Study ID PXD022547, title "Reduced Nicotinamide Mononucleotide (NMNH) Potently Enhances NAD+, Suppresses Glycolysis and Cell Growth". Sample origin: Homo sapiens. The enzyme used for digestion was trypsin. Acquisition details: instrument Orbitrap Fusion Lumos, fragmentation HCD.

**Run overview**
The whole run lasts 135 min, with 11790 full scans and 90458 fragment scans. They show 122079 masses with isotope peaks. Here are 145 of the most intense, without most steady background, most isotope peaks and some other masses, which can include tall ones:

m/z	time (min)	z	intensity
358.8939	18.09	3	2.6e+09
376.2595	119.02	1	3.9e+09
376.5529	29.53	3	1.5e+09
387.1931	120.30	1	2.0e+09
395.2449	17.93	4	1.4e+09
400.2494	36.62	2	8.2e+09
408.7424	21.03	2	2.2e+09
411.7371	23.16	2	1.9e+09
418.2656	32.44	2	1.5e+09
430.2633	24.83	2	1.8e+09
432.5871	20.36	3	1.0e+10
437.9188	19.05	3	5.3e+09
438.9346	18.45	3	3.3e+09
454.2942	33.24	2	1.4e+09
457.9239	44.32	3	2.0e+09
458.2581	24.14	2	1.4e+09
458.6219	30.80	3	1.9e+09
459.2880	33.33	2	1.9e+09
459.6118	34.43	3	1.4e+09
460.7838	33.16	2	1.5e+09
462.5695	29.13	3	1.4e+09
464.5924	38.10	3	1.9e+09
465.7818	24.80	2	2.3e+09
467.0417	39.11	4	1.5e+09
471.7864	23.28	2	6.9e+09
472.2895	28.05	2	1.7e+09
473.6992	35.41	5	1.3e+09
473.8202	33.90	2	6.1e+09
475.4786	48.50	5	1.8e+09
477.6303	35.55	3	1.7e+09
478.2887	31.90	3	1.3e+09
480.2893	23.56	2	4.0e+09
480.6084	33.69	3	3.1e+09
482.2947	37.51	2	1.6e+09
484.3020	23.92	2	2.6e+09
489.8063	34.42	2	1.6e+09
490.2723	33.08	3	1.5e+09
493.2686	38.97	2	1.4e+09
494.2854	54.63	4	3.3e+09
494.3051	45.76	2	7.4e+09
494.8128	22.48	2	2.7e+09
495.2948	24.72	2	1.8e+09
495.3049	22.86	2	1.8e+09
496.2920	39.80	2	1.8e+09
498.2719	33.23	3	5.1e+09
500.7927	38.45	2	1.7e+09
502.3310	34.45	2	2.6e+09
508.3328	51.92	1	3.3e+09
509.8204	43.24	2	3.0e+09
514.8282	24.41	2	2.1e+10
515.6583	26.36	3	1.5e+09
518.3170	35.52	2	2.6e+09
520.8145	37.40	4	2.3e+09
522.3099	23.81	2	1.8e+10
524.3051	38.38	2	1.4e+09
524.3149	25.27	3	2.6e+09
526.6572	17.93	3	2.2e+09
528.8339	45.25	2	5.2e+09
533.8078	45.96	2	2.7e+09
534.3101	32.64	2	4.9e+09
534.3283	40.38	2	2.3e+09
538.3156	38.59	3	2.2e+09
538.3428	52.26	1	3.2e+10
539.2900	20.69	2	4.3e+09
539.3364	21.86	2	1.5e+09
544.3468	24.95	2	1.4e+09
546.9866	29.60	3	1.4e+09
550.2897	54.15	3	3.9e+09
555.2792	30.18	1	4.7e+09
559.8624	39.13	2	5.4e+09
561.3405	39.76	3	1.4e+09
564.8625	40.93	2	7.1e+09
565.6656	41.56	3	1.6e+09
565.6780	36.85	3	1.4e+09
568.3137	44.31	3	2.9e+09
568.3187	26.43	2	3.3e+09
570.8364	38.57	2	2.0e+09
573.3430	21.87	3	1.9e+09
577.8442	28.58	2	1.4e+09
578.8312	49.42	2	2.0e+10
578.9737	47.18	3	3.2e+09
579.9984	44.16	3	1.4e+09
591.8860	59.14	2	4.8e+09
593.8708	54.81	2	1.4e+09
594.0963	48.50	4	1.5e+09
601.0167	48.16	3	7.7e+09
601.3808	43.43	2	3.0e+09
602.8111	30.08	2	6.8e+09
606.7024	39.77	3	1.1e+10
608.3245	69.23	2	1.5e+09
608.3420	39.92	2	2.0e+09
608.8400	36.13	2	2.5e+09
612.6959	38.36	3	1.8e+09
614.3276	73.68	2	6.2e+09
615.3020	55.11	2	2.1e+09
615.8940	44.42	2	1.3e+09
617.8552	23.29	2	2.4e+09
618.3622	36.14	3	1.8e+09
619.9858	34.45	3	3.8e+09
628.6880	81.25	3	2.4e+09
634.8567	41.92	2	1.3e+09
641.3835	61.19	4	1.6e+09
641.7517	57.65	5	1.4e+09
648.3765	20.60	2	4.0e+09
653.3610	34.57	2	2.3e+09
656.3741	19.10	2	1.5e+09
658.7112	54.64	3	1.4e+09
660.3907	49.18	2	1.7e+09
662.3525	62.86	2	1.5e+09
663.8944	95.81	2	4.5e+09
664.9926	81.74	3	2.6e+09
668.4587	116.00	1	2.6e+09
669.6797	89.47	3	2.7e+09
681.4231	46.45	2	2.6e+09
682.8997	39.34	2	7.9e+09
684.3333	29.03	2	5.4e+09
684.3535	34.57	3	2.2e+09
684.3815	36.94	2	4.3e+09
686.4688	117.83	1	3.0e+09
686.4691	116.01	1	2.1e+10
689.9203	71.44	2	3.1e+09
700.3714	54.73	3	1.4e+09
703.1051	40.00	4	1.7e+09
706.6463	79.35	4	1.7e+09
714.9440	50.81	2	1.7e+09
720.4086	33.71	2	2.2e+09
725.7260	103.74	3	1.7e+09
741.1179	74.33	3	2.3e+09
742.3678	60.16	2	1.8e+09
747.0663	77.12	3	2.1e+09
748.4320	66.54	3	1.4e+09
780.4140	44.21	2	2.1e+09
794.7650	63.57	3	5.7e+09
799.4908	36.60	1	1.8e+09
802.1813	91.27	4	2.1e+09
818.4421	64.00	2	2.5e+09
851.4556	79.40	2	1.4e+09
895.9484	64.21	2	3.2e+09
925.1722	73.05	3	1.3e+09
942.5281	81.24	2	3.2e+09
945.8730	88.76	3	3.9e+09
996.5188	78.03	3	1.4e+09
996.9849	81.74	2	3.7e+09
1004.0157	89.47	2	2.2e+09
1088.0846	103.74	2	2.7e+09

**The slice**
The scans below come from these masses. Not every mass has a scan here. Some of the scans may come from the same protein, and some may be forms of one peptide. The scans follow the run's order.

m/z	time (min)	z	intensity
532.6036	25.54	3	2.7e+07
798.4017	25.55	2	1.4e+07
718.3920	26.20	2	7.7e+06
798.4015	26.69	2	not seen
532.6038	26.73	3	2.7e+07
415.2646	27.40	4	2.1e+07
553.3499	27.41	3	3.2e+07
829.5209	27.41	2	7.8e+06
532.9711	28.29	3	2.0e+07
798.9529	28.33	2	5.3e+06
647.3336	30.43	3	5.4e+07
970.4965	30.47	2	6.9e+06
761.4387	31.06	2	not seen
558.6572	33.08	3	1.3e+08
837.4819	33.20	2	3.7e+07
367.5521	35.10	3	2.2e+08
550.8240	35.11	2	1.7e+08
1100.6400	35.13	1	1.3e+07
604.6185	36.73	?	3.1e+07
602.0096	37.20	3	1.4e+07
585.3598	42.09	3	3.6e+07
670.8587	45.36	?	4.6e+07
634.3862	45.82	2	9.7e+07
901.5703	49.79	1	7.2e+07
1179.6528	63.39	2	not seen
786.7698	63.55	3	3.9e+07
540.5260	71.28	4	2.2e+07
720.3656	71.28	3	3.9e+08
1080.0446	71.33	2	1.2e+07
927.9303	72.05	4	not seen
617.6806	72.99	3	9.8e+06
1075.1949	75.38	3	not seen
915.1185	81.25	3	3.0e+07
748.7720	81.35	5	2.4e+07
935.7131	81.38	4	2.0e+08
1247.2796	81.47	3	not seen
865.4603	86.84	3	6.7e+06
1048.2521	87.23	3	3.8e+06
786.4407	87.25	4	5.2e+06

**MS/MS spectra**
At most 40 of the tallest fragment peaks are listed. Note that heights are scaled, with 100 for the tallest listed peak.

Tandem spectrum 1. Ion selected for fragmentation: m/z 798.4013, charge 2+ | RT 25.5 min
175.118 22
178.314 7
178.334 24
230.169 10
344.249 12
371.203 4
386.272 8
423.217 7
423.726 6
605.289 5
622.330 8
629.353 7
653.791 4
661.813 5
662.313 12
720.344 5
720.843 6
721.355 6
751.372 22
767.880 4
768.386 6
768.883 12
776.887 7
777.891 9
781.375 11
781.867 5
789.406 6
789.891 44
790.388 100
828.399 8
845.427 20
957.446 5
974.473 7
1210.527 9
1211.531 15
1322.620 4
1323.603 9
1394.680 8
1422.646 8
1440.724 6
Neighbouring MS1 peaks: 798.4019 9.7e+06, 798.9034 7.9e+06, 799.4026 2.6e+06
Sequence: (+229.16)-RGGETDEFSNVR
Assignment confidence: confident, 99%
Alternatives: none
Protein: Acyl-CoA-binding domain-containing protein 5 (ACBD5, Q5T8D3)
Peaks accounted for: precursor-NH3++ = 789.891; y6 = 751.372; y1 = 175.118; b6 = 845.427; tag ion = 230.169; y11 = 1210.527; b1 = 386.272; y5 = 622.330; b6-NH3 = 828.399; b7 = 974.473; b6++ = 423.217; b4 = 629.353; precursor-H2O++ = 789.406; b10++ = 661.813; b7-NH3 = 957.446; y3-NH3 = 371.203; b10 = 1322.620

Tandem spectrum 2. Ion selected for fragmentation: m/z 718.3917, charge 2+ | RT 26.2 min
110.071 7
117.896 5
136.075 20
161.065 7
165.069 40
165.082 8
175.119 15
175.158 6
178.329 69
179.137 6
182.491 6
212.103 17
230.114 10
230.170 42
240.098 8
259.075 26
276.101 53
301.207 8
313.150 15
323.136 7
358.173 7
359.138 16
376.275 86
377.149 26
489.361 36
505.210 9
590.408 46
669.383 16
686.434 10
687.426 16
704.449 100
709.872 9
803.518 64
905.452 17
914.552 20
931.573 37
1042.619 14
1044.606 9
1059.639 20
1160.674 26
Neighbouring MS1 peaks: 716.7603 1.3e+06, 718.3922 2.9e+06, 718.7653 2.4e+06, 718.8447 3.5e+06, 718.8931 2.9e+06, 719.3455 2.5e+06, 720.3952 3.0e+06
Sequence: M(+15.99)QTQQVNTLK(+229.16)
Assignment confidence: confident, 99%
Alternatives: none
Protein: Rho-associated protein kinase 2 (ROCK2, O75116)
Peaks accounted for: y4 = 704.449; y1 = 376.275; y5 = 803.518; b2 = 276.101; y3 = 590.408; tag ion = 230.170; y6 = 931.573; y2 = 489.361; y8 = 1160.674; b3 = 377.149; b2-NH3 = 259.075; y7 = 1059.639; y6-NH3 = 914.552; b2-CH4SO = 212.103; b3-H2O = 359.138; y4-NH3 = 687.426; b3-CH4SO = 313.150; y7-NH3 = 1042.619; int. QT = 230.114; y4-H2O = 686.434; precursor-NH3++ = 709.872; b4 = 505.210; int. QTQ = 358.173

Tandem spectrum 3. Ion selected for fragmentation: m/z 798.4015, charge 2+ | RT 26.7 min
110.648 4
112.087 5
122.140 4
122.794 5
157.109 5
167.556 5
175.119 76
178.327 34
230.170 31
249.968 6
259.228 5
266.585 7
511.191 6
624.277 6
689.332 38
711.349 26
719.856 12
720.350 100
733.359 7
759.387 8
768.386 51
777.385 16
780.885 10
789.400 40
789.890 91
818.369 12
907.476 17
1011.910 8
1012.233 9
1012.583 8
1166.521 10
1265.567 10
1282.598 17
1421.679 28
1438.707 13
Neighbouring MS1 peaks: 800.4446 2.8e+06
Sequence: (+229.16)-GGETDEFSNVRR
Assignment confidence: fairly confident, 90%
Alternatives: none
Protein: Acyl-CoA-binding domain-containing protein 5 (ACBD5, Q5T8D3)
Peaks accounted for: precursor-NH3++ = 789.890; y1 = 175.119; precursor-H2O++ = 789.400; b5 = 689.332; tag ion = 230.170; b11 = 1421.679; b11++ = 711.349; y7 = 907.476; b6 = 818.369; b10 = 1265.567; b9 = 1166.521; y1-H2O = 157.109; Imm-R-NH3 = 112.087

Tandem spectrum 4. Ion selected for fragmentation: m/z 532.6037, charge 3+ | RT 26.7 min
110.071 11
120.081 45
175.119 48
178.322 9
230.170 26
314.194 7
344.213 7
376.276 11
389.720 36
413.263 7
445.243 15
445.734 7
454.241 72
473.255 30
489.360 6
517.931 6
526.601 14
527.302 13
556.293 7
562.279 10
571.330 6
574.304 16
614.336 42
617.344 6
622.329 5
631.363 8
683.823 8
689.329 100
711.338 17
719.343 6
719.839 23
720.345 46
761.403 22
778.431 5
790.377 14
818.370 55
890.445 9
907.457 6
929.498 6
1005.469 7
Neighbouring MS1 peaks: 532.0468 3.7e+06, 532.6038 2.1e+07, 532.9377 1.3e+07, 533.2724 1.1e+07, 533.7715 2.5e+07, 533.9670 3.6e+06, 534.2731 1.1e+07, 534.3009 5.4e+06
Same neutral mass as scan 3, in a different charge state and at about the same time. The peaks in common include scan 3's b5, b6 and y1.
Sequence: (+229.16)-GGETDEFSNVRR
Assignment confidence: confident, 99%
Alternatives: none
Protein: Acyl-CoA-binding domain-containing protein 5 (ACBD5, Q5T8D3)
Peaks accounted for: b5 = 689.329; y7++ = 454.241; b6 = 818.370; y1 = 175.119; Imm-F = 120.081; y5-NH3 = 614.336; y6++ = 389.720; b3 = 473.255; tag ion = 230.170; y6-NH3 = 761.403; b4 = 574.304; precursor-H2O+++ = 526.601; a6 = 790.377; y4-NH3 = 527.302; y9++ = 562.279; y7-NH3 = 890.445; y5 = 631.363; b2 = 344.213; b4-H2O = 556.293; y8-NH3 = 1005.469; y2-NH3 = 314.194; y3-NH3 = 413.263; y6 = 778.431

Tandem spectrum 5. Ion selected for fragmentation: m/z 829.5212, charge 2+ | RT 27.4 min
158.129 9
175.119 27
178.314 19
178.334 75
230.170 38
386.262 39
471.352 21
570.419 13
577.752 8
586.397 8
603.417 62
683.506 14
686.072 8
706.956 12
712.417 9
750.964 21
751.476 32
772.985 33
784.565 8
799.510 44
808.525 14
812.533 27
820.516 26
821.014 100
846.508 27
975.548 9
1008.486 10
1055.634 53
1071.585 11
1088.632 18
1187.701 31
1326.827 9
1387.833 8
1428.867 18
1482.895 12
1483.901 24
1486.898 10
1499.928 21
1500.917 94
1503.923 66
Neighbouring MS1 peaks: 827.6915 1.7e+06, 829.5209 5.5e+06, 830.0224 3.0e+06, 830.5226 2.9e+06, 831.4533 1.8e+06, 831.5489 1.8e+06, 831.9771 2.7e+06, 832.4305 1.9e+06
Sequence: IK(+229.16)VLEQDK(+229.16)AR
Assignment confidence: confident, 99%
Alternatives: none
Protein: Desmoplakin (DSP, P15924)
Peaks accounted for: precursor-NH3++ = 821.014; y3 = 603.417; b7 = 1055.634; tag ion = 230.170; y9++ = 772.985; y8 = 1187.701; y1 = 175.119; y5 = 846.508; precursor-H2O++ = 820.516; b2 = 471.352; y7 = 1088.632; b4 = 683.506; b3 = 570.419; b8++ = 706.956; y6 = 975.548; y3-NH3 = 586.397

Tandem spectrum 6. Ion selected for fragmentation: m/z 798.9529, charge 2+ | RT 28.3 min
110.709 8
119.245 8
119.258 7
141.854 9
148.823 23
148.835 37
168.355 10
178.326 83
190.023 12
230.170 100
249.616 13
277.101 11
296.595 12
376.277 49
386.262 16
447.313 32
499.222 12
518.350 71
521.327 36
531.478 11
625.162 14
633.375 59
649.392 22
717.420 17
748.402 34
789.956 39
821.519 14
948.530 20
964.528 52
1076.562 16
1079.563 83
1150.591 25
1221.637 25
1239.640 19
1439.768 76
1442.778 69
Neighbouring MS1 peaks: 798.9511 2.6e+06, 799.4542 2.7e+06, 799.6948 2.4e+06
Sequence: YK(+229.16)QSLDDAAK(+229.16)
Assignment confidence: confident, 99%
Alternatives: none
Protein: Desmoplakin (DSP, P15924)
Peaks accounted for: tag ion = 230.170; b7 = 1079.563; y3 = 518.350; y4 = 633.375; b6 = 964.528; y1 = 376.277; precursor-H2O++ = 789.956; b2 = 521.327; y5 = 748.402; y2 = 447.313; b8 = 1150.591; b9 = 1221.637; b3 = 649.392; y7 = 948.530; y9++ = 717.420

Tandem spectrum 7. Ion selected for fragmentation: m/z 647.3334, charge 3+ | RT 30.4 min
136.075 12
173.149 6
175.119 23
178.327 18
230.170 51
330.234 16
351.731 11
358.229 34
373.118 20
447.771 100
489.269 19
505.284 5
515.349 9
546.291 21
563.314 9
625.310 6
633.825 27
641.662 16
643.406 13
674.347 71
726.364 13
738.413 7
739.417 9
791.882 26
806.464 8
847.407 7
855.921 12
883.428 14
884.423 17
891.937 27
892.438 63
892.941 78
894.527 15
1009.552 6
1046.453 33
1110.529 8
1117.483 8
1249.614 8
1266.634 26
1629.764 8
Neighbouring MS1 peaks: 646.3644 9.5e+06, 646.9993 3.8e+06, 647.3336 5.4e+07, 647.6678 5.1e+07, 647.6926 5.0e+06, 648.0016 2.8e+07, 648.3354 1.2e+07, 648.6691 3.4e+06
Sequence: (+229.16)-QMGQPC(+57.02)DAYQK(+229.16)R
Assignment confidence: confident, 99%
Alternatives: none
Protein: Desmoplakin (DSP, P15924)
Peaks accounted for: y5++ = 447.771; b4 = 674.347; tag ion = 230.170; b1 = 358.229; b7 = 1046.453; y8++ = 633.825; y11++ = 791.882; y8 = 1266.634; y1 = 175.119; b3 = 546.291; int. PC(+57.02)D = 373.118; b2 = 489.269; a1 = 330.234; precursor-NH3+++ = 641.662; y5 = 894.527; b11++ = 883.428; y10++ = 726.364; y3-NH3 = 643.406; Imm-Y = 136.075; y2-NH3 = 515.349; y8-NH3 = 1249.614; b8 = 1117.483; y4-NH3 = 806.464; y8-NH3++ = 625.310; y6 = 1009.552; y6++ = 505.284

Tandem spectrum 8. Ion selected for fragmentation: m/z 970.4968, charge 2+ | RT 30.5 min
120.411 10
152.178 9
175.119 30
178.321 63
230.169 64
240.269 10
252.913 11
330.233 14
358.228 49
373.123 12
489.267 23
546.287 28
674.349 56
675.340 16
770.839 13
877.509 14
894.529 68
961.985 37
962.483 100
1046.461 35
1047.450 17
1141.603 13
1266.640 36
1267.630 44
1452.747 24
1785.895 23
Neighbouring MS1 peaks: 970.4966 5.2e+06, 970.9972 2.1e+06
Same neutral mass as scan 7, in a different charge state and at about the same time. Recurring here: that scan's b1, b2, b3, b4, b7, y1, y5 and y8.
Sequence: (+229.16)-QMGQPC(+57.02)DAYQK(+229.16)R
Assignment confidence: confident, 99%
Alternatives: none
Protein: Desmoplakin (DSP, P15924)
Peaks accounted for: y5 = 894.529; tag ion = 230.169; b4 = 674.349; b1 = 358.228; precursor-NH3++ = 961.985; y8 = 1266.640; b7 = 1046.461; y1 = 175.119; b3 = 546.287; b2 = 489.267; y5-NH3 = 877.509; a1 = 330.233

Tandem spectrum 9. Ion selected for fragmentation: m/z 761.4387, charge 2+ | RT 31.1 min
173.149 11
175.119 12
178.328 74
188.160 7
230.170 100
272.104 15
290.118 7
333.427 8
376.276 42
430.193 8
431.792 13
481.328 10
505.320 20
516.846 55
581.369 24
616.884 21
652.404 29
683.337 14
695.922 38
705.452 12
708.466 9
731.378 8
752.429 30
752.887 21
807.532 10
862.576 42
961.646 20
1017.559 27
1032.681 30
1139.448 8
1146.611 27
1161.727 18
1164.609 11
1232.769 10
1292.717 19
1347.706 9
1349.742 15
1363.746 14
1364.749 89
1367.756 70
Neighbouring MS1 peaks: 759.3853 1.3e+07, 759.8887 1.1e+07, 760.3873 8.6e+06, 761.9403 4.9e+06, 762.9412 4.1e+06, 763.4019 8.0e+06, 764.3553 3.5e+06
Sequence: MSAAEAVK(+229.16)EK(+229.16)
Assignment confidence: confident, 99%
Alternatives: none
Protein: Desmoplakin (DSP, P15924)
Peaks accounted for: tag ion = 230.170; y5++ = 516.846; y3 = 862.576; y1 = 376.276; y9++ = 695.922; precursor-H2O++ = 752.429; y5 = 1032.681; y8++ = 652.404; b8 = 1017.559; b9 = 1146.611; y6++ = 581.369; y7++ = 616.884; y2 = 505.320; y4 = 961.646; y6 = 1161.727; b3-H2O = 272.104; y7 = 1232.769; b3 = 290.118

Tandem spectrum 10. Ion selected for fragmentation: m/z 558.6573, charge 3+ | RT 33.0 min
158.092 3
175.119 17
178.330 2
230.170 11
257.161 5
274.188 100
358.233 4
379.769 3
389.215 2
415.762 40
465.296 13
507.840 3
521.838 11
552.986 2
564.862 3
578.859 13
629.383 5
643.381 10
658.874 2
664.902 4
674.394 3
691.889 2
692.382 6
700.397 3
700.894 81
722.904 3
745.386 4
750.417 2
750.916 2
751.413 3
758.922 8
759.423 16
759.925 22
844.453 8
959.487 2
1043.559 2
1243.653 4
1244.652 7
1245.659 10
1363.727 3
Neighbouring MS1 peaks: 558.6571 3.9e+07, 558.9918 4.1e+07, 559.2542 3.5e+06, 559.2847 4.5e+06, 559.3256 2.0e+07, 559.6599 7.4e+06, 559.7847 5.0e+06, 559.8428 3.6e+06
Sequence: (+229.16)-QK(+229.16)DVLNEDVR
Assignment confidence: confident, 99%
Alternatives: none
Protein: Rho-associated protein kinase 2 (ROCK2, O75116)
Peaks accounted for: y2 = 274.188; b8++ = 700.894; b3++ = 415.762; y1 = 175.119; b4++ = 465.296; b6++ = 578.859; tag ion = 230.170; b5++ = 521.838; b7++ = 643.381; y7 = 844.453; b8-NH3++ = 692.382; y2-NH3 = 257.161; b1 = 358.233; y6 = 745.386; y1-NH3 = 158.092; y9++ = 658.874; y8 = 959.487; y3 = 389.215; b8-H2O++ = 691.889; precursor-NH3+++ = 552.986

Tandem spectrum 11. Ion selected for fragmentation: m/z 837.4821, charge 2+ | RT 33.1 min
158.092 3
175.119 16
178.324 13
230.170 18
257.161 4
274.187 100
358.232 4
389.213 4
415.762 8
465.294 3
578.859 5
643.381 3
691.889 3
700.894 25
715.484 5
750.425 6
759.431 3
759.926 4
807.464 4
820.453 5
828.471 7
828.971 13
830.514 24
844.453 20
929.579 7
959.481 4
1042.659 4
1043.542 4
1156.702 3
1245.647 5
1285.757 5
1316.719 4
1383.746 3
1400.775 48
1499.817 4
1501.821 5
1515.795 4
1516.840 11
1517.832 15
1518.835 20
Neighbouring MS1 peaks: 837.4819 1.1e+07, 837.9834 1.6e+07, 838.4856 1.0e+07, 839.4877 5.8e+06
Same neutral mass as scan 10, in a different charge state and at about the same time. The peaks in common include scan 10's b6++, b7++, b8++, y1, y2, y3, y7 and y8.
Sequence: (+229.16)-QK(+229.16)DVLNEDVR
Assignment confidence: confident, 99%
Alternatives: none
Protein: Rho-associated protein kinase 2 (ROCK2, O75116)
Peaks accounted for: y2 = 274.187; b8 = 1400.775; b8++ = 700.894; b3 = 830.514; y7 = 844.453; tag ion = 230.170; y1 = 175.119; precursor-NH3++ = 828.971; b4 = 929.579; precursor-H2O++ = 828.471; b9++ = 750.425; b6++ = 578.859; b7 = 1285.757; b2 = 715.484; y2-NH3 = 257.161; b9 = 1499.817; y3 = 389.213; b1 = 358.232; b5 = 1042.659; y9 = 1316.719; y8 = 959.481; b6 = 1156.702; b7++ = 643.381; y1-NH3 = 158.092; b8-NH3 = 1383.746; b8-H2O++ = 691.889

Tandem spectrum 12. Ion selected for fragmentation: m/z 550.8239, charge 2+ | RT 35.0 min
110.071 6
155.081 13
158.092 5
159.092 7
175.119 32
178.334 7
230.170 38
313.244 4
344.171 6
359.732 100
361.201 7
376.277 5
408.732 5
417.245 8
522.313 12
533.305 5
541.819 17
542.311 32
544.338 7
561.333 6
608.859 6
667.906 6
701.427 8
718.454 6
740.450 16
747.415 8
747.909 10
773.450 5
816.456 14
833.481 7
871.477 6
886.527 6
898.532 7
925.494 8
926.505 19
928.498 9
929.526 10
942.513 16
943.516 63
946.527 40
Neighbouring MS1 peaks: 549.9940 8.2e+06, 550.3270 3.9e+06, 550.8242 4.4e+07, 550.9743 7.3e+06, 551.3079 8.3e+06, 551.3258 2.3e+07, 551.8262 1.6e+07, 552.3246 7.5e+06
Sequence: GPLDK(+229.16)WR
Assignment confidence: confident, 99%
Alternatives: none
Protein: Large ribosomal subunit protein uL16 (RPL10, P27635) (or a close relative)
Peaks accounted for: tag ion = 230.170; precursor-NH3++ = 542.311; y1 = 175.119; precursor-H2O++ = 541.819; b5 = 740.450; y4-NH3 = 816.456; b2 = 155.081; y6++ = 522.313; y3-NH3 = 701.427; y4++ = 417.245; y2 = 361.201; y4 = 833.481; Imm-W = 159.092; y3 = 718.454; y2-NH3 = 344.171; y4-NH3++ = 408.732; y1-NH3 = 158.092

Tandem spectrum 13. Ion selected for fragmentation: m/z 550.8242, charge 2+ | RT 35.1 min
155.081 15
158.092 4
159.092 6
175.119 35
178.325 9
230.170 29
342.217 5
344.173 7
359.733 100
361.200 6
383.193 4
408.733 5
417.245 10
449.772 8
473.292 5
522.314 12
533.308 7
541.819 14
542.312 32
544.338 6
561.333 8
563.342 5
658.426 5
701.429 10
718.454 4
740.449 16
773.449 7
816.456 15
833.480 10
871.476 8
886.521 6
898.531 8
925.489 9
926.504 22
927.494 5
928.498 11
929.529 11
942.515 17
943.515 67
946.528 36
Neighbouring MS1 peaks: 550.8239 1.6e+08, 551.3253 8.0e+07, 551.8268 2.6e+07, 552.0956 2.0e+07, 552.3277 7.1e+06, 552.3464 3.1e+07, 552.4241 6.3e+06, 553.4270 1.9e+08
The same precursor as scan 12 and at about the same time. Shared peaks include scan 12's b2, b5, y1, y2, y3, y4, y4++ and y6++.
Sequence: GPLDK(+229.16)WR
Assignment confidence: confident, 99%
Alternatives: none
Protein: Large ribosomal subunit protein uL16 (RPL10, P27635) (or a close relative)
Peaks accounted for: y1 = 175.119; precursor-NH3++ = 542.312; tag ion = 230.170; b5 = 740.449; b2 = 155.081; y4-NH3 = 816.456; precursor-H2O++ = 541.819; y6++ = 522.314; y4 = 833.480; y4++ = 417.245; y3-NH3 = 701.429; y2-NH3 = 344.173; y2 = 361.200; Imm-W = 159.092; y4-NH3++ = 408.733; y3 = 718.454; y1-NH3 = 158.092; b4 = 383.193

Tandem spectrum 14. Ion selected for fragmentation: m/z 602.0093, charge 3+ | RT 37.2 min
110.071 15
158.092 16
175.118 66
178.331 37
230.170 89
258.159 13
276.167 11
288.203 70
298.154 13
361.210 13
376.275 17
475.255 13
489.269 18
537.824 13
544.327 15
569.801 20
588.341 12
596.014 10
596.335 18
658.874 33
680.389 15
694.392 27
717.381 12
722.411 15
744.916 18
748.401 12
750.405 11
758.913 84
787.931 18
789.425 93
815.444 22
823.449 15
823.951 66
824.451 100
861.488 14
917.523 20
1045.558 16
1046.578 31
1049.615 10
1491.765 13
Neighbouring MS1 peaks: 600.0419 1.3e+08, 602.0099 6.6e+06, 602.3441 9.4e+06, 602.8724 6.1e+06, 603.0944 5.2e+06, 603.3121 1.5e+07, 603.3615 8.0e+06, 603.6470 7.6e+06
Sequence: (+229.16)-MNLEK(+229.16)QNAELR
Assignment confidence: confident, 99%
Alternatives: none
Protein: Rho-associated protein kinase 2 (ROCK2, O75116)
Peaks accounted for: tag ion = 230.170; b9++ = 758.913; y2 = 288.203; y1 = 175.118; b7++ = 658.874; b8++ = 694.392; precursor-NH3+++ = 596.335; y1-NH3 = 158.092; y10++ = 722.411; y7++ = 544.327; b5++ = 537.824; b2 = 475.255; b1 = 361.210; b3 = 588.341; b4 = 717.381; b9-NH3++ = 750.405; precursor-H2O+++ = 596.014

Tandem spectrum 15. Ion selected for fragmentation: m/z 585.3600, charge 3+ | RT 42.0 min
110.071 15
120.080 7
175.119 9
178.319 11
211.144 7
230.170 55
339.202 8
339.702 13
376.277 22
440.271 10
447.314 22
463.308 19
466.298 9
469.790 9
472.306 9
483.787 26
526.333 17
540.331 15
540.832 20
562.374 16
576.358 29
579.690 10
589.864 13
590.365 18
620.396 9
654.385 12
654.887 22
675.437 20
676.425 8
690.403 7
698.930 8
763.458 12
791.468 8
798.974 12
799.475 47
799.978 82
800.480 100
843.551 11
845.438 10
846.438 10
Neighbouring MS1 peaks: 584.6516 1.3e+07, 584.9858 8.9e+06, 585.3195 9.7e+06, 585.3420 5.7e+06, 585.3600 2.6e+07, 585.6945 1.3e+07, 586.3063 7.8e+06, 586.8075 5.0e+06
Sequence: (+229.16)-EK(+229.16)YSLVEAK(+229.16)
Assignment confidence: confident, 99%
Alternatives: none
Protein: Desmoplakin (DSP, P15924)
Peaks accounted for: tag ion = 230.170; y3 = 576.358; b4++ = 483.787; y1 = 376.277; y2 = 447.314; b5++ 13C = 540.832; b6++ 13C = 590.365; b5++ = 540.331; b6++ = 589.864; b7++ = 654.385; precursor-NH3+++ = 579.690; b3++ = 440.271

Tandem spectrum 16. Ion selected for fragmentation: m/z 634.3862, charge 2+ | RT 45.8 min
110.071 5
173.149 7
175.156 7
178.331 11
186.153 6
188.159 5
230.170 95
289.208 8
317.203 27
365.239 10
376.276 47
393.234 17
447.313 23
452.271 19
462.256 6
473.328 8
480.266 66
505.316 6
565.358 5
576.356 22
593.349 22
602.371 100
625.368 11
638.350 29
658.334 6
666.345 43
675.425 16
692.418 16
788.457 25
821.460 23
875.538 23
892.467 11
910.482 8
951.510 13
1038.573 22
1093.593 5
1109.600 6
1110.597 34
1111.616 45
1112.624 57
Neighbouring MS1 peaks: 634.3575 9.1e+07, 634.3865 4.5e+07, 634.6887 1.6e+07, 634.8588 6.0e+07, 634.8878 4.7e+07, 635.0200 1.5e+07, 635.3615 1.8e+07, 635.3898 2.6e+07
Relative to scan 15, this peptide measures about 486.30 Da lighter. Recurring here: that scan's y1, y2 and y3.
Sequence: (+229.16)-YSLVEAK(+229.16)
Assignment confidence: confident, 99%
Alternatives: none
Protein: Desmoplakin (DSP, P15924)
Peaks accounted for: tag ion = 230.170; b2 = 480.266; y1 = 376.276; y6 = 875.538; y2 = 447.313; b5 = 821.460; y3 = 576.356; b3 = 593.349; a2 = 452.271; b1 = 393.234; b4 = 692.418; y4 = 675.425; a1 = 365.239; b2-H2O = 462.256; a3 = 565.358

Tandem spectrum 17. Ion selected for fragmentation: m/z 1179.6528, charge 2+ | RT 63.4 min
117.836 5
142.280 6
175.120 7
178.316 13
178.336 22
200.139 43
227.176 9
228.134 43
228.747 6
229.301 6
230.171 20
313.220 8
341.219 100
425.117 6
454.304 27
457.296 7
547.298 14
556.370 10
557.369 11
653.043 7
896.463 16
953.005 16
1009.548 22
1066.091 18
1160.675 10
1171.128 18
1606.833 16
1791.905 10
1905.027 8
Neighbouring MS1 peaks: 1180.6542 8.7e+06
Sequence: NLLLLANSTEEQQK(+229.16)WVSR
Assignment confidence: fairly confident, 90%
Alternatives: none
Protein: Rho-associated protein kinase 2 (ROCK2, O75116)
Peaks accounted for: b3 = 341.219; b2 = 228.134; a2 = 200.139; b4 = 454.304; y15++ = 1009.548; tag ion = 230.171; y16++ = 1066.091; y14++ = 953.005; y13++ = 896.463; y11 = 1606.833; y4 = 547.298; y7 = 1160.675; y13 = 1791.905; int. LL = 227.176; a3 = 313.220; y1 = 175.120

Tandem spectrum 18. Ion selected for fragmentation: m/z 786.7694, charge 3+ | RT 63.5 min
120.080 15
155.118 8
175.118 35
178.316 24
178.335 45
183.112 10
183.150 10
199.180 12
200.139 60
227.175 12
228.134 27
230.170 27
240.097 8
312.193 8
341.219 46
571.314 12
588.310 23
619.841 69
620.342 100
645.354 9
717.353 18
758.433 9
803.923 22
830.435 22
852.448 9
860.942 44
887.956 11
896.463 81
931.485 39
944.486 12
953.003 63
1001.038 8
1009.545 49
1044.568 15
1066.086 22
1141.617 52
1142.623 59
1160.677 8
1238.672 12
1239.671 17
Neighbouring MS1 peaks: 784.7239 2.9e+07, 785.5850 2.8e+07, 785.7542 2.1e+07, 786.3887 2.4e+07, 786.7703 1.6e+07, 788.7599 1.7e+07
Same neutral mass as scan 17, at another charge and at about the same time. Recurring here: scan 17's b2, b3, y1, y7, y13++, y14++, y15++ and y16++.
Sequence: NLLLLANSTEEQQK(+229.16)WVSR
Assignment confidence: confident, 99%
Alternatives: none
Protein: Rho-associated protein kinase 2 (ROCK2, O75116)
Peaks accounted for: y13++ = 896.463; y14++ = 953.003; a2 = 200.139; y15++ = 1009.545; b3 = 341.219; y12++ = 860.942; y1 = 175.118; b2 = 228.134; tag ion = 230.170; y11++ = 803.923; y16++ = 1066.086; int. LL = 227.175; y14-NH3++ = 944.486; int. LL-CO = 199.180; y13-NH3++ = 887.956; y8++ = 645.354; y15-NH3++ = 1001.038; y7 = 1160.677

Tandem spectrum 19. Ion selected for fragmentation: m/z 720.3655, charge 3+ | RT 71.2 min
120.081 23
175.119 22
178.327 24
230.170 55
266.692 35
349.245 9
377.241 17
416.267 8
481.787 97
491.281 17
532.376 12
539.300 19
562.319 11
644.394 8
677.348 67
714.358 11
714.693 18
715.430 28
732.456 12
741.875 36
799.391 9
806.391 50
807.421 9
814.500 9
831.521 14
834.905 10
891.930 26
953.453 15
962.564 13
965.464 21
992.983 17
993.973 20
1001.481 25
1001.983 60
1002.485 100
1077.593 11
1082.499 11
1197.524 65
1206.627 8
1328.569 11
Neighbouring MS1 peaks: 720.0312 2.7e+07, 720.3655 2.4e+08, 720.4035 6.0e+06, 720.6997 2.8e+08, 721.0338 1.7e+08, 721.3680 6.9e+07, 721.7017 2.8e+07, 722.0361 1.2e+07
Sequence: (+229.16)-FNADEFEDMVAEK(+229.16)R
Assignment confidence: confident, 99%
Alternatives: none
Protein: Large ribosomal subunit protein uL16 (RPL10, P27635)
Peaks accounted for: y6++ = 481.787; b4 = 677.348; b8 = 1197.524; tag ion = 230.170; b5 = 806.391; y10++ = 741.875; y2++ = 266.692; y4-NH3 = 715.430; y13++ = 891.930; Imm-F = 120.081; y1 = 175.119; y7++ = 539.300; precursor-NH3+++ = 714.693; b1 = 377.241; b13++ = 992.983; b2 = 491.281; b6 = 953.453; y5 = 831.521; y6 = 962.564; y4 = 732.456; y2 = 532.376; b9 = 1328.569; y7 = 1077.593; b3 = 562.319; precursor-H2O+++ = 714.358; b7 = 1082.499; y12++ = 834.905; a1 = 349.245; y11++ = 799.391; y5-NH3 = 814.500; y3-NH3 = 644.394; y5++ = 416.267; y8 = 1206.627

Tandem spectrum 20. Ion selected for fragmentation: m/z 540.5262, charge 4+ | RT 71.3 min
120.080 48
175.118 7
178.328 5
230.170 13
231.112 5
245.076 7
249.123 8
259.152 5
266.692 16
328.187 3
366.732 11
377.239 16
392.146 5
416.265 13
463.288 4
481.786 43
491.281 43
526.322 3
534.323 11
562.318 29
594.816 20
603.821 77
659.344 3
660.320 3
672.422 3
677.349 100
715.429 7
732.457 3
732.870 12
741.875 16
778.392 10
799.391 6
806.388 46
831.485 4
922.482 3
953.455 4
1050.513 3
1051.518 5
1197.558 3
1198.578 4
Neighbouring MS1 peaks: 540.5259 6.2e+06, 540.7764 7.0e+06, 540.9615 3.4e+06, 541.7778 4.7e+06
The same neutral mass as scan 19, in a different charge state and at about the same time. Shared peaks include that scan's b6, y1, y2++, y4, y5++, y6++, y10++ and y11++.
Sequence: (+229.16)-FNADEFEDMVAEK(+229.16)R
Assignment confidence: confident, 99%
Alternatives: none
Protein: Large ribosomal subunit protein uL16 (RPL10, P27635)
Peaks accounted for: b4 = 677.349; y8++ = 603.821; Imm-F = 120.080; b5 = 806.388; b2 = 491.281; y6++ = 481.786; b3 = 562.318; y8-H2O++ = 594.816; y2++ = 266.692; y10++ = 741.875; b1 = 377.239; y5++ = 416.265; tag ion = 230.170; y10-H2O++ = 732.870; y4++ = 366.732; a3 = 534.323; a5 = 778.392; y1 = 175.118; y4-NH3 = 715.429; int. DE = 245.076; y11++ = 799.391; int. DEF = 392.146; b6 = 953.455; a2 = 463.288; b4-NH3 = 660.320; y4 = 732.457

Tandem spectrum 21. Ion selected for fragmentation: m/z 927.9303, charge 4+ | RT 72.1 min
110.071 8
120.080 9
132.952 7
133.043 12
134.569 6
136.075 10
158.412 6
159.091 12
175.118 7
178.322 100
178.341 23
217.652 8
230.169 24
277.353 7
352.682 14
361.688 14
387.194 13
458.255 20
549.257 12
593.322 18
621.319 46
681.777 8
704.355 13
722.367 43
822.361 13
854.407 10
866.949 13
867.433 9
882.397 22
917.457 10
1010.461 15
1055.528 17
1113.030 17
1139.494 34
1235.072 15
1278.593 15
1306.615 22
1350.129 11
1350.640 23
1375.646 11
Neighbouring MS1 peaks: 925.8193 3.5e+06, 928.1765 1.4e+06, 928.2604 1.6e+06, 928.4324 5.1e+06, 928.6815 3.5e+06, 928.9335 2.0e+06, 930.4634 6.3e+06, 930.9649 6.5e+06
Sequence: (+229.16)-GGGGYTC(+57.02)QSGSGWDEFTK(+229.16)HVTSEC(+57.02)LGWMR
Assignment confidence: confident, 99%
Alternatives: none
Protein: Desmoplakin (DSP, P15924)
Peaks accounted for: b5 = 621.319; b6 = 722.367; y9 = 1139.494; tag ion = 230.169; y21++ 13C = 1350.640; b7 = 882.397; y20++ = 1306.615; b4 = 458.255; a5 = 593.322; y15++ = 1055.528; y16++ = 1113.030; b8 = 1010.461; b6-H2O = 704.355; y6 = 822.361; y12++ = 866.949; Imm-W = 159.091; y4 = 549.257; Imm-C(cam) = 133.043; y21++ = 1350.129; y11 = 1375.646; a7 = 854.407; y13++ = 917.457; Imm-Y = 136.075; Imm-F = 120.080; Imm-H = 110.071; y1 = 175.118

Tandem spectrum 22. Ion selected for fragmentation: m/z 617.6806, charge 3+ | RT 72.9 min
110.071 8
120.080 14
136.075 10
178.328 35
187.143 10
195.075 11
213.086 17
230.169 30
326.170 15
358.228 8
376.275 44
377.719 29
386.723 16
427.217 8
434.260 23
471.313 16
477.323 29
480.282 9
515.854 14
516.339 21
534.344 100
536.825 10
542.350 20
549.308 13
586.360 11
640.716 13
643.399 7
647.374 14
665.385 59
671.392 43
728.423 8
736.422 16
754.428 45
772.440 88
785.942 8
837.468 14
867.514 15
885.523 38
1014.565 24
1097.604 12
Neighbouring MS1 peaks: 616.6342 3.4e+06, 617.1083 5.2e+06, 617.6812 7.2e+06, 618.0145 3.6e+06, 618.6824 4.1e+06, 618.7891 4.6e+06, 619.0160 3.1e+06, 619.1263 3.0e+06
Sequence: (+229.16)-QLAETLETAMGTK(+229.16)
Assignment confidence: confident, 99%
Alternatives: none
Protein: Uncharacterized protein KIAA1671 (KIAA1671, Q9BY89)
Peaks accounted for: y3 = 534.344; b5 = 772.440; y4 = 665.385; b5-H2O = 754.428; y1 = 376.275; b4 = 671.392; b6 = 885.523; tag ion = 230.169; y2 = 477.323; b7 = 1014.565; y3-H2O = 516.339; b3 = 542.350; y5 = 736.422; b2 = 471.313; b6-H2O = 867.514; y6 = 837.468; y4-H2O = 647.374; b8-H2O = 1097.604; b1 = 358.228; a4 = 643.399

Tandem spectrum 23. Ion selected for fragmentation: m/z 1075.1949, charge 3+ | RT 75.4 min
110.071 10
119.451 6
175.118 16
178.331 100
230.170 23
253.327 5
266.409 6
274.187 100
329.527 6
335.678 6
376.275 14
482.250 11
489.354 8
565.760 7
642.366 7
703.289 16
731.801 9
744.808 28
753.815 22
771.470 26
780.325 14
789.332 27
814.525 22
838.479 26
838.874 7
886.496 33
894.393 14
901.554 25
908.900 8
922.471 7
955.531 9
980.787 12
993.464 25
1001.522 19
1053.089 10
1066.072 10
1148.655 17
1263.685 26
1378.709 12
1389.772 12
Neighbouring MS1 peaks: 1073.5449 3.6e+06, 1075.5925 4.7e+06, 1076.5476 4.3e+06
Sequence: (+229.16)-MDETGMVHC(+57.02)DTAVGTPDYISPEVLK(+229.16)
Assignment confidence: confident, 99%
Alternatives: none
Protein: Rho-associated protein kinase 2 (ROCK2, O75116)
Peaks accounted for: b11-H2O++ = 744.808; b12++ = 789.332; y6 = 901.554; b7 = 993.464; tag ion = 230.170; b11++ = 753.815; y5 = 814.525; b10++ = 703.289; b6 = 894.393; b12-H2O++ = 780.325; y1 = 376.275; y10 = 1389.772; Imm-H = 110.071; b15-H2O++ = 908.900; y2 = 489.354; b8++ = 565.760; b13++ = 838.874

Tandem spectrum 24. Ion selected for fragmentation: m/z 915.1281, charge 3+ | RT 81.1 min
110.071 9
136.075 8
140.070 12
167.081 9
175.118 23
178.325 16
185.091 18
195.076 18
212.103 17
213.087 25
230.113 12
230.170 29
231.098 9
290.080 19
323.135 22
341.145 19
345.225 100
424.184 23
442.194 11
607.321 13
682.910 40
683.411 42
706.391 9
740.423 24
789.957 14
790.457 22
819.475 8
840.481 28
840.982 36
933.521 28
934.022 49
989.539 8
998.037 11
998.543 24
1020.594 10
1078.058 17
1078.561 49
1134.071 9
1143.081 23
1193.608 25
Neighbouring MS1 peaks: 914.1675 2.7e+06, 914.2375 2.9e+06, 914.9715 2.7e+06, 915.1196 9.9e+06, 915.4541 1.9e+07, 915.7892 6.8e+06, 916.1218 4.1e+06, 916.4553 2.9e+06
Sequence: ETQTEC(+57.02)EWTVDTSK(+229.16)LVFDGLR
Assignment confidence: fairly confident, 90%
Alternatives: none
Protein: Desmoplakin (DSP, P15924)
Peaks accounted for: y3 = 345.225; y14++ 13C = 934.022; y10++ 13C = 683.411; y10++ = 682.910; y13++ 13C = 840.982; tag ion = 230.170; y13++ = 840.481; y14++ = 933.521; b2-H2O = 213.087; y11++ = 740.423; y15++ 13C = 998.543; y1 = 175.118; y12++ 13C = 790.457; b3-H2O = 341.145; int. EC(+57.02) = 290.080; int. TQ-H2O = 212.103; y16++ = 1078.058; y12++ = 789.957; y5 = 607.321; int. TQ = 230.113; b4-H2O = 442.194; y15++ = 998.037; b2 = 231.098; y17-NH3++ = 1134.071; y6 = 706.391; y7 = 819.475

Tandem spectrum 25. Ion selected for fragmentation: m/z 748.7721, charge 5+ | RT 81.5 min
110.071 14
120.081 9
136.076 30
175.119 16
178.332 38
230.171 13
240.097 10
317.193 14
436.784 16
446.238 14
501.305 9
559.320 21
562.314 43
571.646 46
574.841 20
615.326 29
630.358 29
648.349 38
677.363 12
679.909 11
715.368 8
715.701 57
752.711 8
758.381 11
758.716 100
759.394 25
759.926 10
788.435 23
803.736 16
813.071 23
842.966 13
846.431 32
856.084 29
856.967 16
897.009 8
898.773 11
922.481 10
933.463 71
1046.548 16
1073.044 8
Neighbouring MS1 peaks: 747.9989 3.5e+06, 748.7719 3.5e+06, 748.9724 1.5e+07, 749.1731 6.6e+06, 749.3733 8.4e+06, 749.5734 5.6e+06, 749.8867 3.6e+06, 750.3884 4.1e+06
Sequence: (+229.16)-AK(+229.16)VDEFPLC(+57.02)GHMVSDEYEQLSSEALEAAR
Assignment confidence: confident, 99%
Alternatives: none
Protein: Large ribosomal subunit protein uL16 (RPL10, P27635)
Peaks accounted for: b16+++ = 758.716; y9 = 933.463; b15+++ = 715.701; b11+++ = 571.646; b13+++ = 648.349; y8 = 846.431; Imm-Y = 136.076; b12+++ = 615.326; y6 = 630.358; b18+++ = 856.084; y7 = 759.394; b10++ = 788.435; b17+++ = 813.071; y5 = 559.320; b6++ = 574.841; b11++ = 856.967; b4++ = 436.784; y1 = 175.119; y10 = 1046.548; Imm-H = 110.071; y3 = 317.193; y4 = 446.238; tag ion = 230.171; b14+++ = 677.363; b19+++ = 898.773; b8++ = 679.909; b12++ = 922.481; b9++ = 759.926; b5++ = 501.305; Imm-F = 120.081; b15++ = 1073.044

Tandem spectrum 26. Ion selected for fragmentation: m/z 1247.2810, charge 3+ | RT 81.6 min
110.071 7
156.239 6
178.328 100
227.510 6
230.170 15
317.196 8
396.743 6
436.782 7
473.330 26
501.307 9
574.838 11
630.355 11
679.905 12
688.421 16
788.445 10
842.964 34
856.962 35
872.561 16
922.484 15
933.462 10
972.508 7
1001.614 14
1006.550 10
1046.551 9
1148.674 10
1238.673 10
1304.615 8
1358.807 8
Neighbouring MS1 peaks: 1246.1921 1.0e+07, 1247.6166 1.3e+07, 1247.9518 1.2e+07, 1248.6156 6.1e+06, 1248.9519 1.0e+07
The same neutral mass as scan 25, in a different charge state and at about the same time. Shared peaks include that scan's b8++, b10++, b11++, b12++, y3, y6, y9 and y10.
Sequence: (+229.16)-AK(+229.16)VDEFPLC(+57.02)GHMVSDEYEQLSSEALEAAR
Assignment confidence: fairly confident, 90%
Alternatives: none
Protein: Large ribosomal subunit protein uL16 (RPL10, P27635)
Peaks accounted for: b11++ = 856.962; b4 = 872.561; tag ion = 230.170; b12++ = 922.484; b5 = 1001.614; b8++ = 679.905; b6++ = 574.838; y6 = 630.355; b10++ = 788.445; b6 = 1148.674; y9 = 933.462; y10 = 1046.551; b5++ = 501.307; b8 = 1358.807; y3 = 317.196; b4++ = 436.782; Imm-H = 110.071

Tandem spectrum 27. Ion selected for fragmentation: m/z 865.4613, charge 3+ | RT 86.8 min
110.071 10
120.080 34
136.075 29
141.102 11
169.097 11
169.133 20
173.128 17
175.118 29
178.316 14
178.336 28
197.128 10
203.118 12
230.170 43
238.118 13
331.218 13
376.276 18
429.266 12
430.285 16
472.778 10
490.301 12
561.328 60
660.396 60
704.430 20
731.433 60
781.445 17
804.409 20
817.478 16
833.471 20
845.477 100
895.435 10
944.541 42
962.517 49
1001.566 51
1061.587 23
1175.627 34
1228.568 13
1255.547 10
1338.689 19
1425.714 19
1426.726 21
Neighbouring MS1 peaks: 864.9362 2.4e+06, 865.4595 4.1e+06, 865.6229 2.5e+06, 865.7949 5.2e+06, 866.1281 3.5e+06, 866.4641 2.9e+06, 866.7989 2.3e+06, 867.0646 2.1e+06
Sequence: (+229.16)-TVMVANVGPASYNVEETLTTLR
Assignment confidence: confident, 99%
Alternatives: none
Protein: Kinesin-like protein KIF3B (KIF3B, O15066)
Peaks accounted for: b6 = 845.477; b3 = 561.328; b5 = 731.433; b4 = 660.396; b8 = 1001.566; y8 = 962.517; tag ion = 230.170; b7 = 944.541; y10 = 1175.627; y1 = 175.118; Imm-Y = 136.075; y9 = 1061.587; y12 13C = 1426.726; y7 = 833.471; y6 = 704.430; y12 = 1425.714; y11 = 1338.689; b2 = 430.285; a6 = 817.478; b1 = 331.218; y4 = 490.301; int. PA = 169.097; int. PA-CO = 141.102

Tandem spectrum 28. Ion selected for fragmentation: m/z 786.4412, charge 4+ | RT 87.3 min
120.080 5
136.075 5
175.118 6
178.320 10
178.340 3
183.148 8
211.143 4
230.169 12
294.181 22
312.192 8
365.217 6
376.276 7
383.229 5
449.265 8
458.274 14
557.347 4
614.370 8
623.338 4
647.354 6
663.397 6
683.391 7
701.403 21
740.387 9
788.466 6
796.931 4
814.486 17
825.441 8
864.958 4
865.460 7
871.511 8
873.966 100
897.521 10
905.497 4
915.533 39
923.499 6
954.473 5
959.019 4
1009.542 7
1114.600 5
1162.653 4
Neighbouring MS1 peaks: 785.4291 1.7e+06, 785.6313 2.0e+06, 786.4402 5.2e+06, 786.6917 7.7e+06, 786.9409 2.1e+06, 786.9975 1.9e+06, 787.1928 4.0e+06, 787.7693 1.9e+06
Sequence: (+229.16)-VEVGSITPLTAVPGLGEMGK(+229.16)EETLTR
Assignment confidence: confident, 99%
Alternatives: none
Protein: Uncharacterized protein KIAA1671 (KIAA1671, Q9BY89)
Peaks accounted for: y14++ = 873.966; b7 = 915.533; int. ITP-H2O = 294.181; b5 = 701.403; b6 = 814.486; tag ion = 230.169; b7-H2O = 897.521; y11++ = 740.387; int. ITP = 312.192; int. PL-CO = 183.148; y13++ = 825.441; b4 = 614.370; b5-H2O = 683.391; y14-NH3++ = 865.460; y17++ = 1009.542; y15++ = 923.499; y1 = 175.118; y9++ = 647.354; int. PLTA = 383.229; y19++ = 1114.600; y12++ = 796.931; y14-H2O++ = 864.958; int. PL = 211.143; y16++ = 959.019; b3 = 557.347; y8 = 1162.653

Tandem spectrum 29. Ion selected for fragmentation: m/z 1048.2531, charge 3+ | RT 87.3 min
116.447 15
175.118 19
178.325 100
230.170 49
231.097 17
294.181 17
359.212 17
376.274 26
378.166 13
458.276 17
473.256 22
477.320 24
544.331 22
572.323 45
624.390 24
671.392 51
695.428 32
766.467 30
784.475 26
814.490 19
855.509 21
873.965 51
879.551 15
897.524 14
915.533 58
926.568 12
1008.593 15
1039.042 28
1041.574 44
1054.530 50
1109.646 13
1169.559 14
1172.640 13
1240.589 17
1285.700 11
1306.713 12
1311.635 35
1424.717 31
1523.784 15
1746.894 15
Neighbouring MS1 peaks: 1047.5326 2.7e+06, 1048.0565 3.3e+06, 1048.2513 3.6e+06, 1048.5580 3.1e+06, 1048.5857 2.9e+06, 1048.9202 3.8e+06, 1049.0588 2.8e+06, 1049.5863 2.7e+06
The same neutral mass as scan 28, in a different charge state and at about the same time. Recurring here: that scan's b6, b7, y1 and y14++.
Sequence: (+229.16)-VEVGSITPLTAVPGLGEMGK(+229.16)EETLTR
Assignment confidence: tentative, 60%
Alternatives: none
Protein: Uncharacterized protein KIAA1671 (KIAA1671, Q9BY89), if the peptide is right
Peaks accounted for: b7 = 915.533; y14++ = 873.965; tag ion = 230.170; y1 = 175.118; b6 = 814.490; b2 = 458.276; y14 = 1746.894; b7-H2O = 897.524

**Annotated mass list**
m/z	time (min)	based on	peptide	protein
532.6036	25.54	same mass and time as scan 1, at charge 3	(+229.16)-RGGETDEFSNVR	ACBD5
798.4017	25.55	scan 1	(+229.16)-RGGETDEFSNVR	ACBD5
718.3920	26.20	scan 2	M(+15.99)QTQQVNTLK(+229.16)	ROCK2
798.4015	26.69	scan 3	(+229.16)-GGETDEFSNVRR	ACBD5
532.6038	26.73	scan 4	(+229.16)-GGETDEFSNVRR	ACBD5
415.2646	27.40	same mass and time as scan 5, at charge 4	IK(+229.16)VLEQDK(+229.16)AR	DSP
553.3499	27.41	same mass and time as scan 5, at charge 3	IK(+229.16)VLEQDK(+229.16)AR	DSP
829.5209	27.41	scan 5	IK(+229.16)VLEQDK(+229.16)AR	DSP
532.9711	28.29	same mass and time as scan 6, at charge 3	YK(+229.16)QSLDDAAK(+229.16)	DSP
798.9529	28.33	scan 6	YK(+229.16)QSLDDAAK(+229.16)	DSP
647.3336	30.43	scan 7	(+229.16)-QMGQPC(+57.02)DAYQK(+229.16)R	DSP
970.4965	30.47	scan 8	(+229.16)-QMGQPC(+57.02)DAYQK(+229.16)R	DSP
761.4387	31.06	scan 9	MSAAEAVK(+229.16)EK(+229.16)	DSP
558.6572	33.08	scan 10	(+229.16)-QK(+229.16)DVLNEDVR	ROCK2
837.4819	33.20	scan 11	(+229.16)-QK(+229.16)DVLNEDVR	ROCK2
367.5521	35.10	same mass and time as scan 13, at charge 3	GPLDK(+229.16)WR	RPL10 (or a close relative)
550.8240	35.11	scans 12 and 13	GPLDK(+229.16)WR	RPL10 (or a close relative)
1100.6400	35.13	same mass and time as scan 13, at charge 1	GPLDK(+229.16)WR	RPL10 (or a close relative)
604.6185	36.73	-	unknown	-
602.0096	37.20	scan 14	(+229.16)-MNLEK(+229.16)QNAELR	ROCK2
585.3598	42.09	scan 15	(+229.16)-EK(+229.16)YSLVEAK(+229.16)	DSP
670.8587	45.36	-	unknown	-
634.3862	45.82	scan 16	(+229.16)-YSLVEAK(+229.16)	DSP
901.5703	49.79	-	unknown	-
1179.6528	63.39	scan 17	NLLLLANSTEEQQK(+229.16)WVSR	ROCK2
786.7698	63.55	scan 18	NLLLLANSTEEQQK(+229.16)WVSR	ROCK2
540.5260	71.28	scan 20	(+229.16)-FNADEFEDMVAEK(+229.16)R	RPL10
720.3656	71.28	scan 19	(+229.16)-FNADEFEDMVAEK(+229.16)R	RPL10
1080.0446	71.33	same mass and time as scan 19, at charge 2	(+229.16)-FNADEFEDMVAEK(+229.16)R	RPL10
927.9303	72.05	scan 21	(+229.16)-GGGGYTC(+57.02)QSGSGWDEFTK(+229.16)HVTSEC(+57.02)LGWMR	DSP
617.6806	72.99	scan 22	(+229.16)-QLAETLETAMGTK(+229.16)	KIAA1671
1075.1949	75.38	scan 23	(+229.16)-MDETGMVHC(+57.02)DTAVGTPDYISPEVLK(+229.16)	ROCK2
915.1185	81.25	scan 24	ETQTEC(+57.02)EWTVDTSK(+229.16)LVFDGLR	DSP
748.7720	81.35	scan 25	(+229.16)-AK(+229.16)VDEFPLC(+57.02)GHMVSDEYEQLSSEALEAAR	RPL10
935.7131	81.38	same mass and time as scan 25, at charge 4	(+229.16)-AK(+229.16)VDEFPLC(+57.02)GHMVSDEYEQLSSEALEAAR	RPL10
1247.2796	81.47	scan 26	(+229.16)-AK(+229.16)VDEFPLC(+57.02)GHMVSDEYEQLSSEALEAAR	RPL10
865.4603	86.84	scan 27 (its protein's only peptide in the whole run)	(+229.16)-TVMVANVGPASYNVEETLTTLR	KIF3B (rests on one peptide)
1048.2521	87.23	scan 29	(+229.16)-VEVGSITPLTAVPGLGEMGK(+229.16)EETLTR (uncertain)	KIAA1671, if the peptide is right
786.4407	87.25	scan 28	(+229.16)-VEVGSITPLTAVPGLGEMGK(+229.16)EETLTR	KIAA1671

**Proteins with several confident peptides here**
- Scans 1, 3 and 4: 2 peptides of Acyl-CoA-binding domain-containing protein 5 (ACBD5, Q5T8D3). These scans cover residues 396-408 of its 534 residues.
- Scans 2, 10, 11, 14, 17, 18 and 23: 5 peptides of Rho-associated protein kinase 2 (ROCK2, O75116). These scans cover residues 239-263, 781-790, 812-821, 839-849 and 1326-1343 of its 1388 residues.
- Scans 5, 6, 7, 8, 9, 15, 16, 21 and 24: 8 peptides of Desmoplakin (DSP, P15924). These scans cover residues 130-141, 168-196, 1465-1474, 1819-1828, 1952-1972, 2027-2035 and 2707-2716 of its 2871 residues.
- Scans 12, 13, 19, 20, 25 and 26: 3 peptides of Large ribosomal subunit protein uL16 (RPL10, P27635). These scans cover residues 41-69, 176-189 and 204-210 of its 214 residues. 1 of the peptides could also come from a close relative.
- Scans 22 and 28: 2 peptides of Uncharacterized protein KIAA1671 (KIAA1671, Q9BY89). These scans cover residues 5-30 and 1279-1291 of its 1806 residues. Scan 29 may belong here too.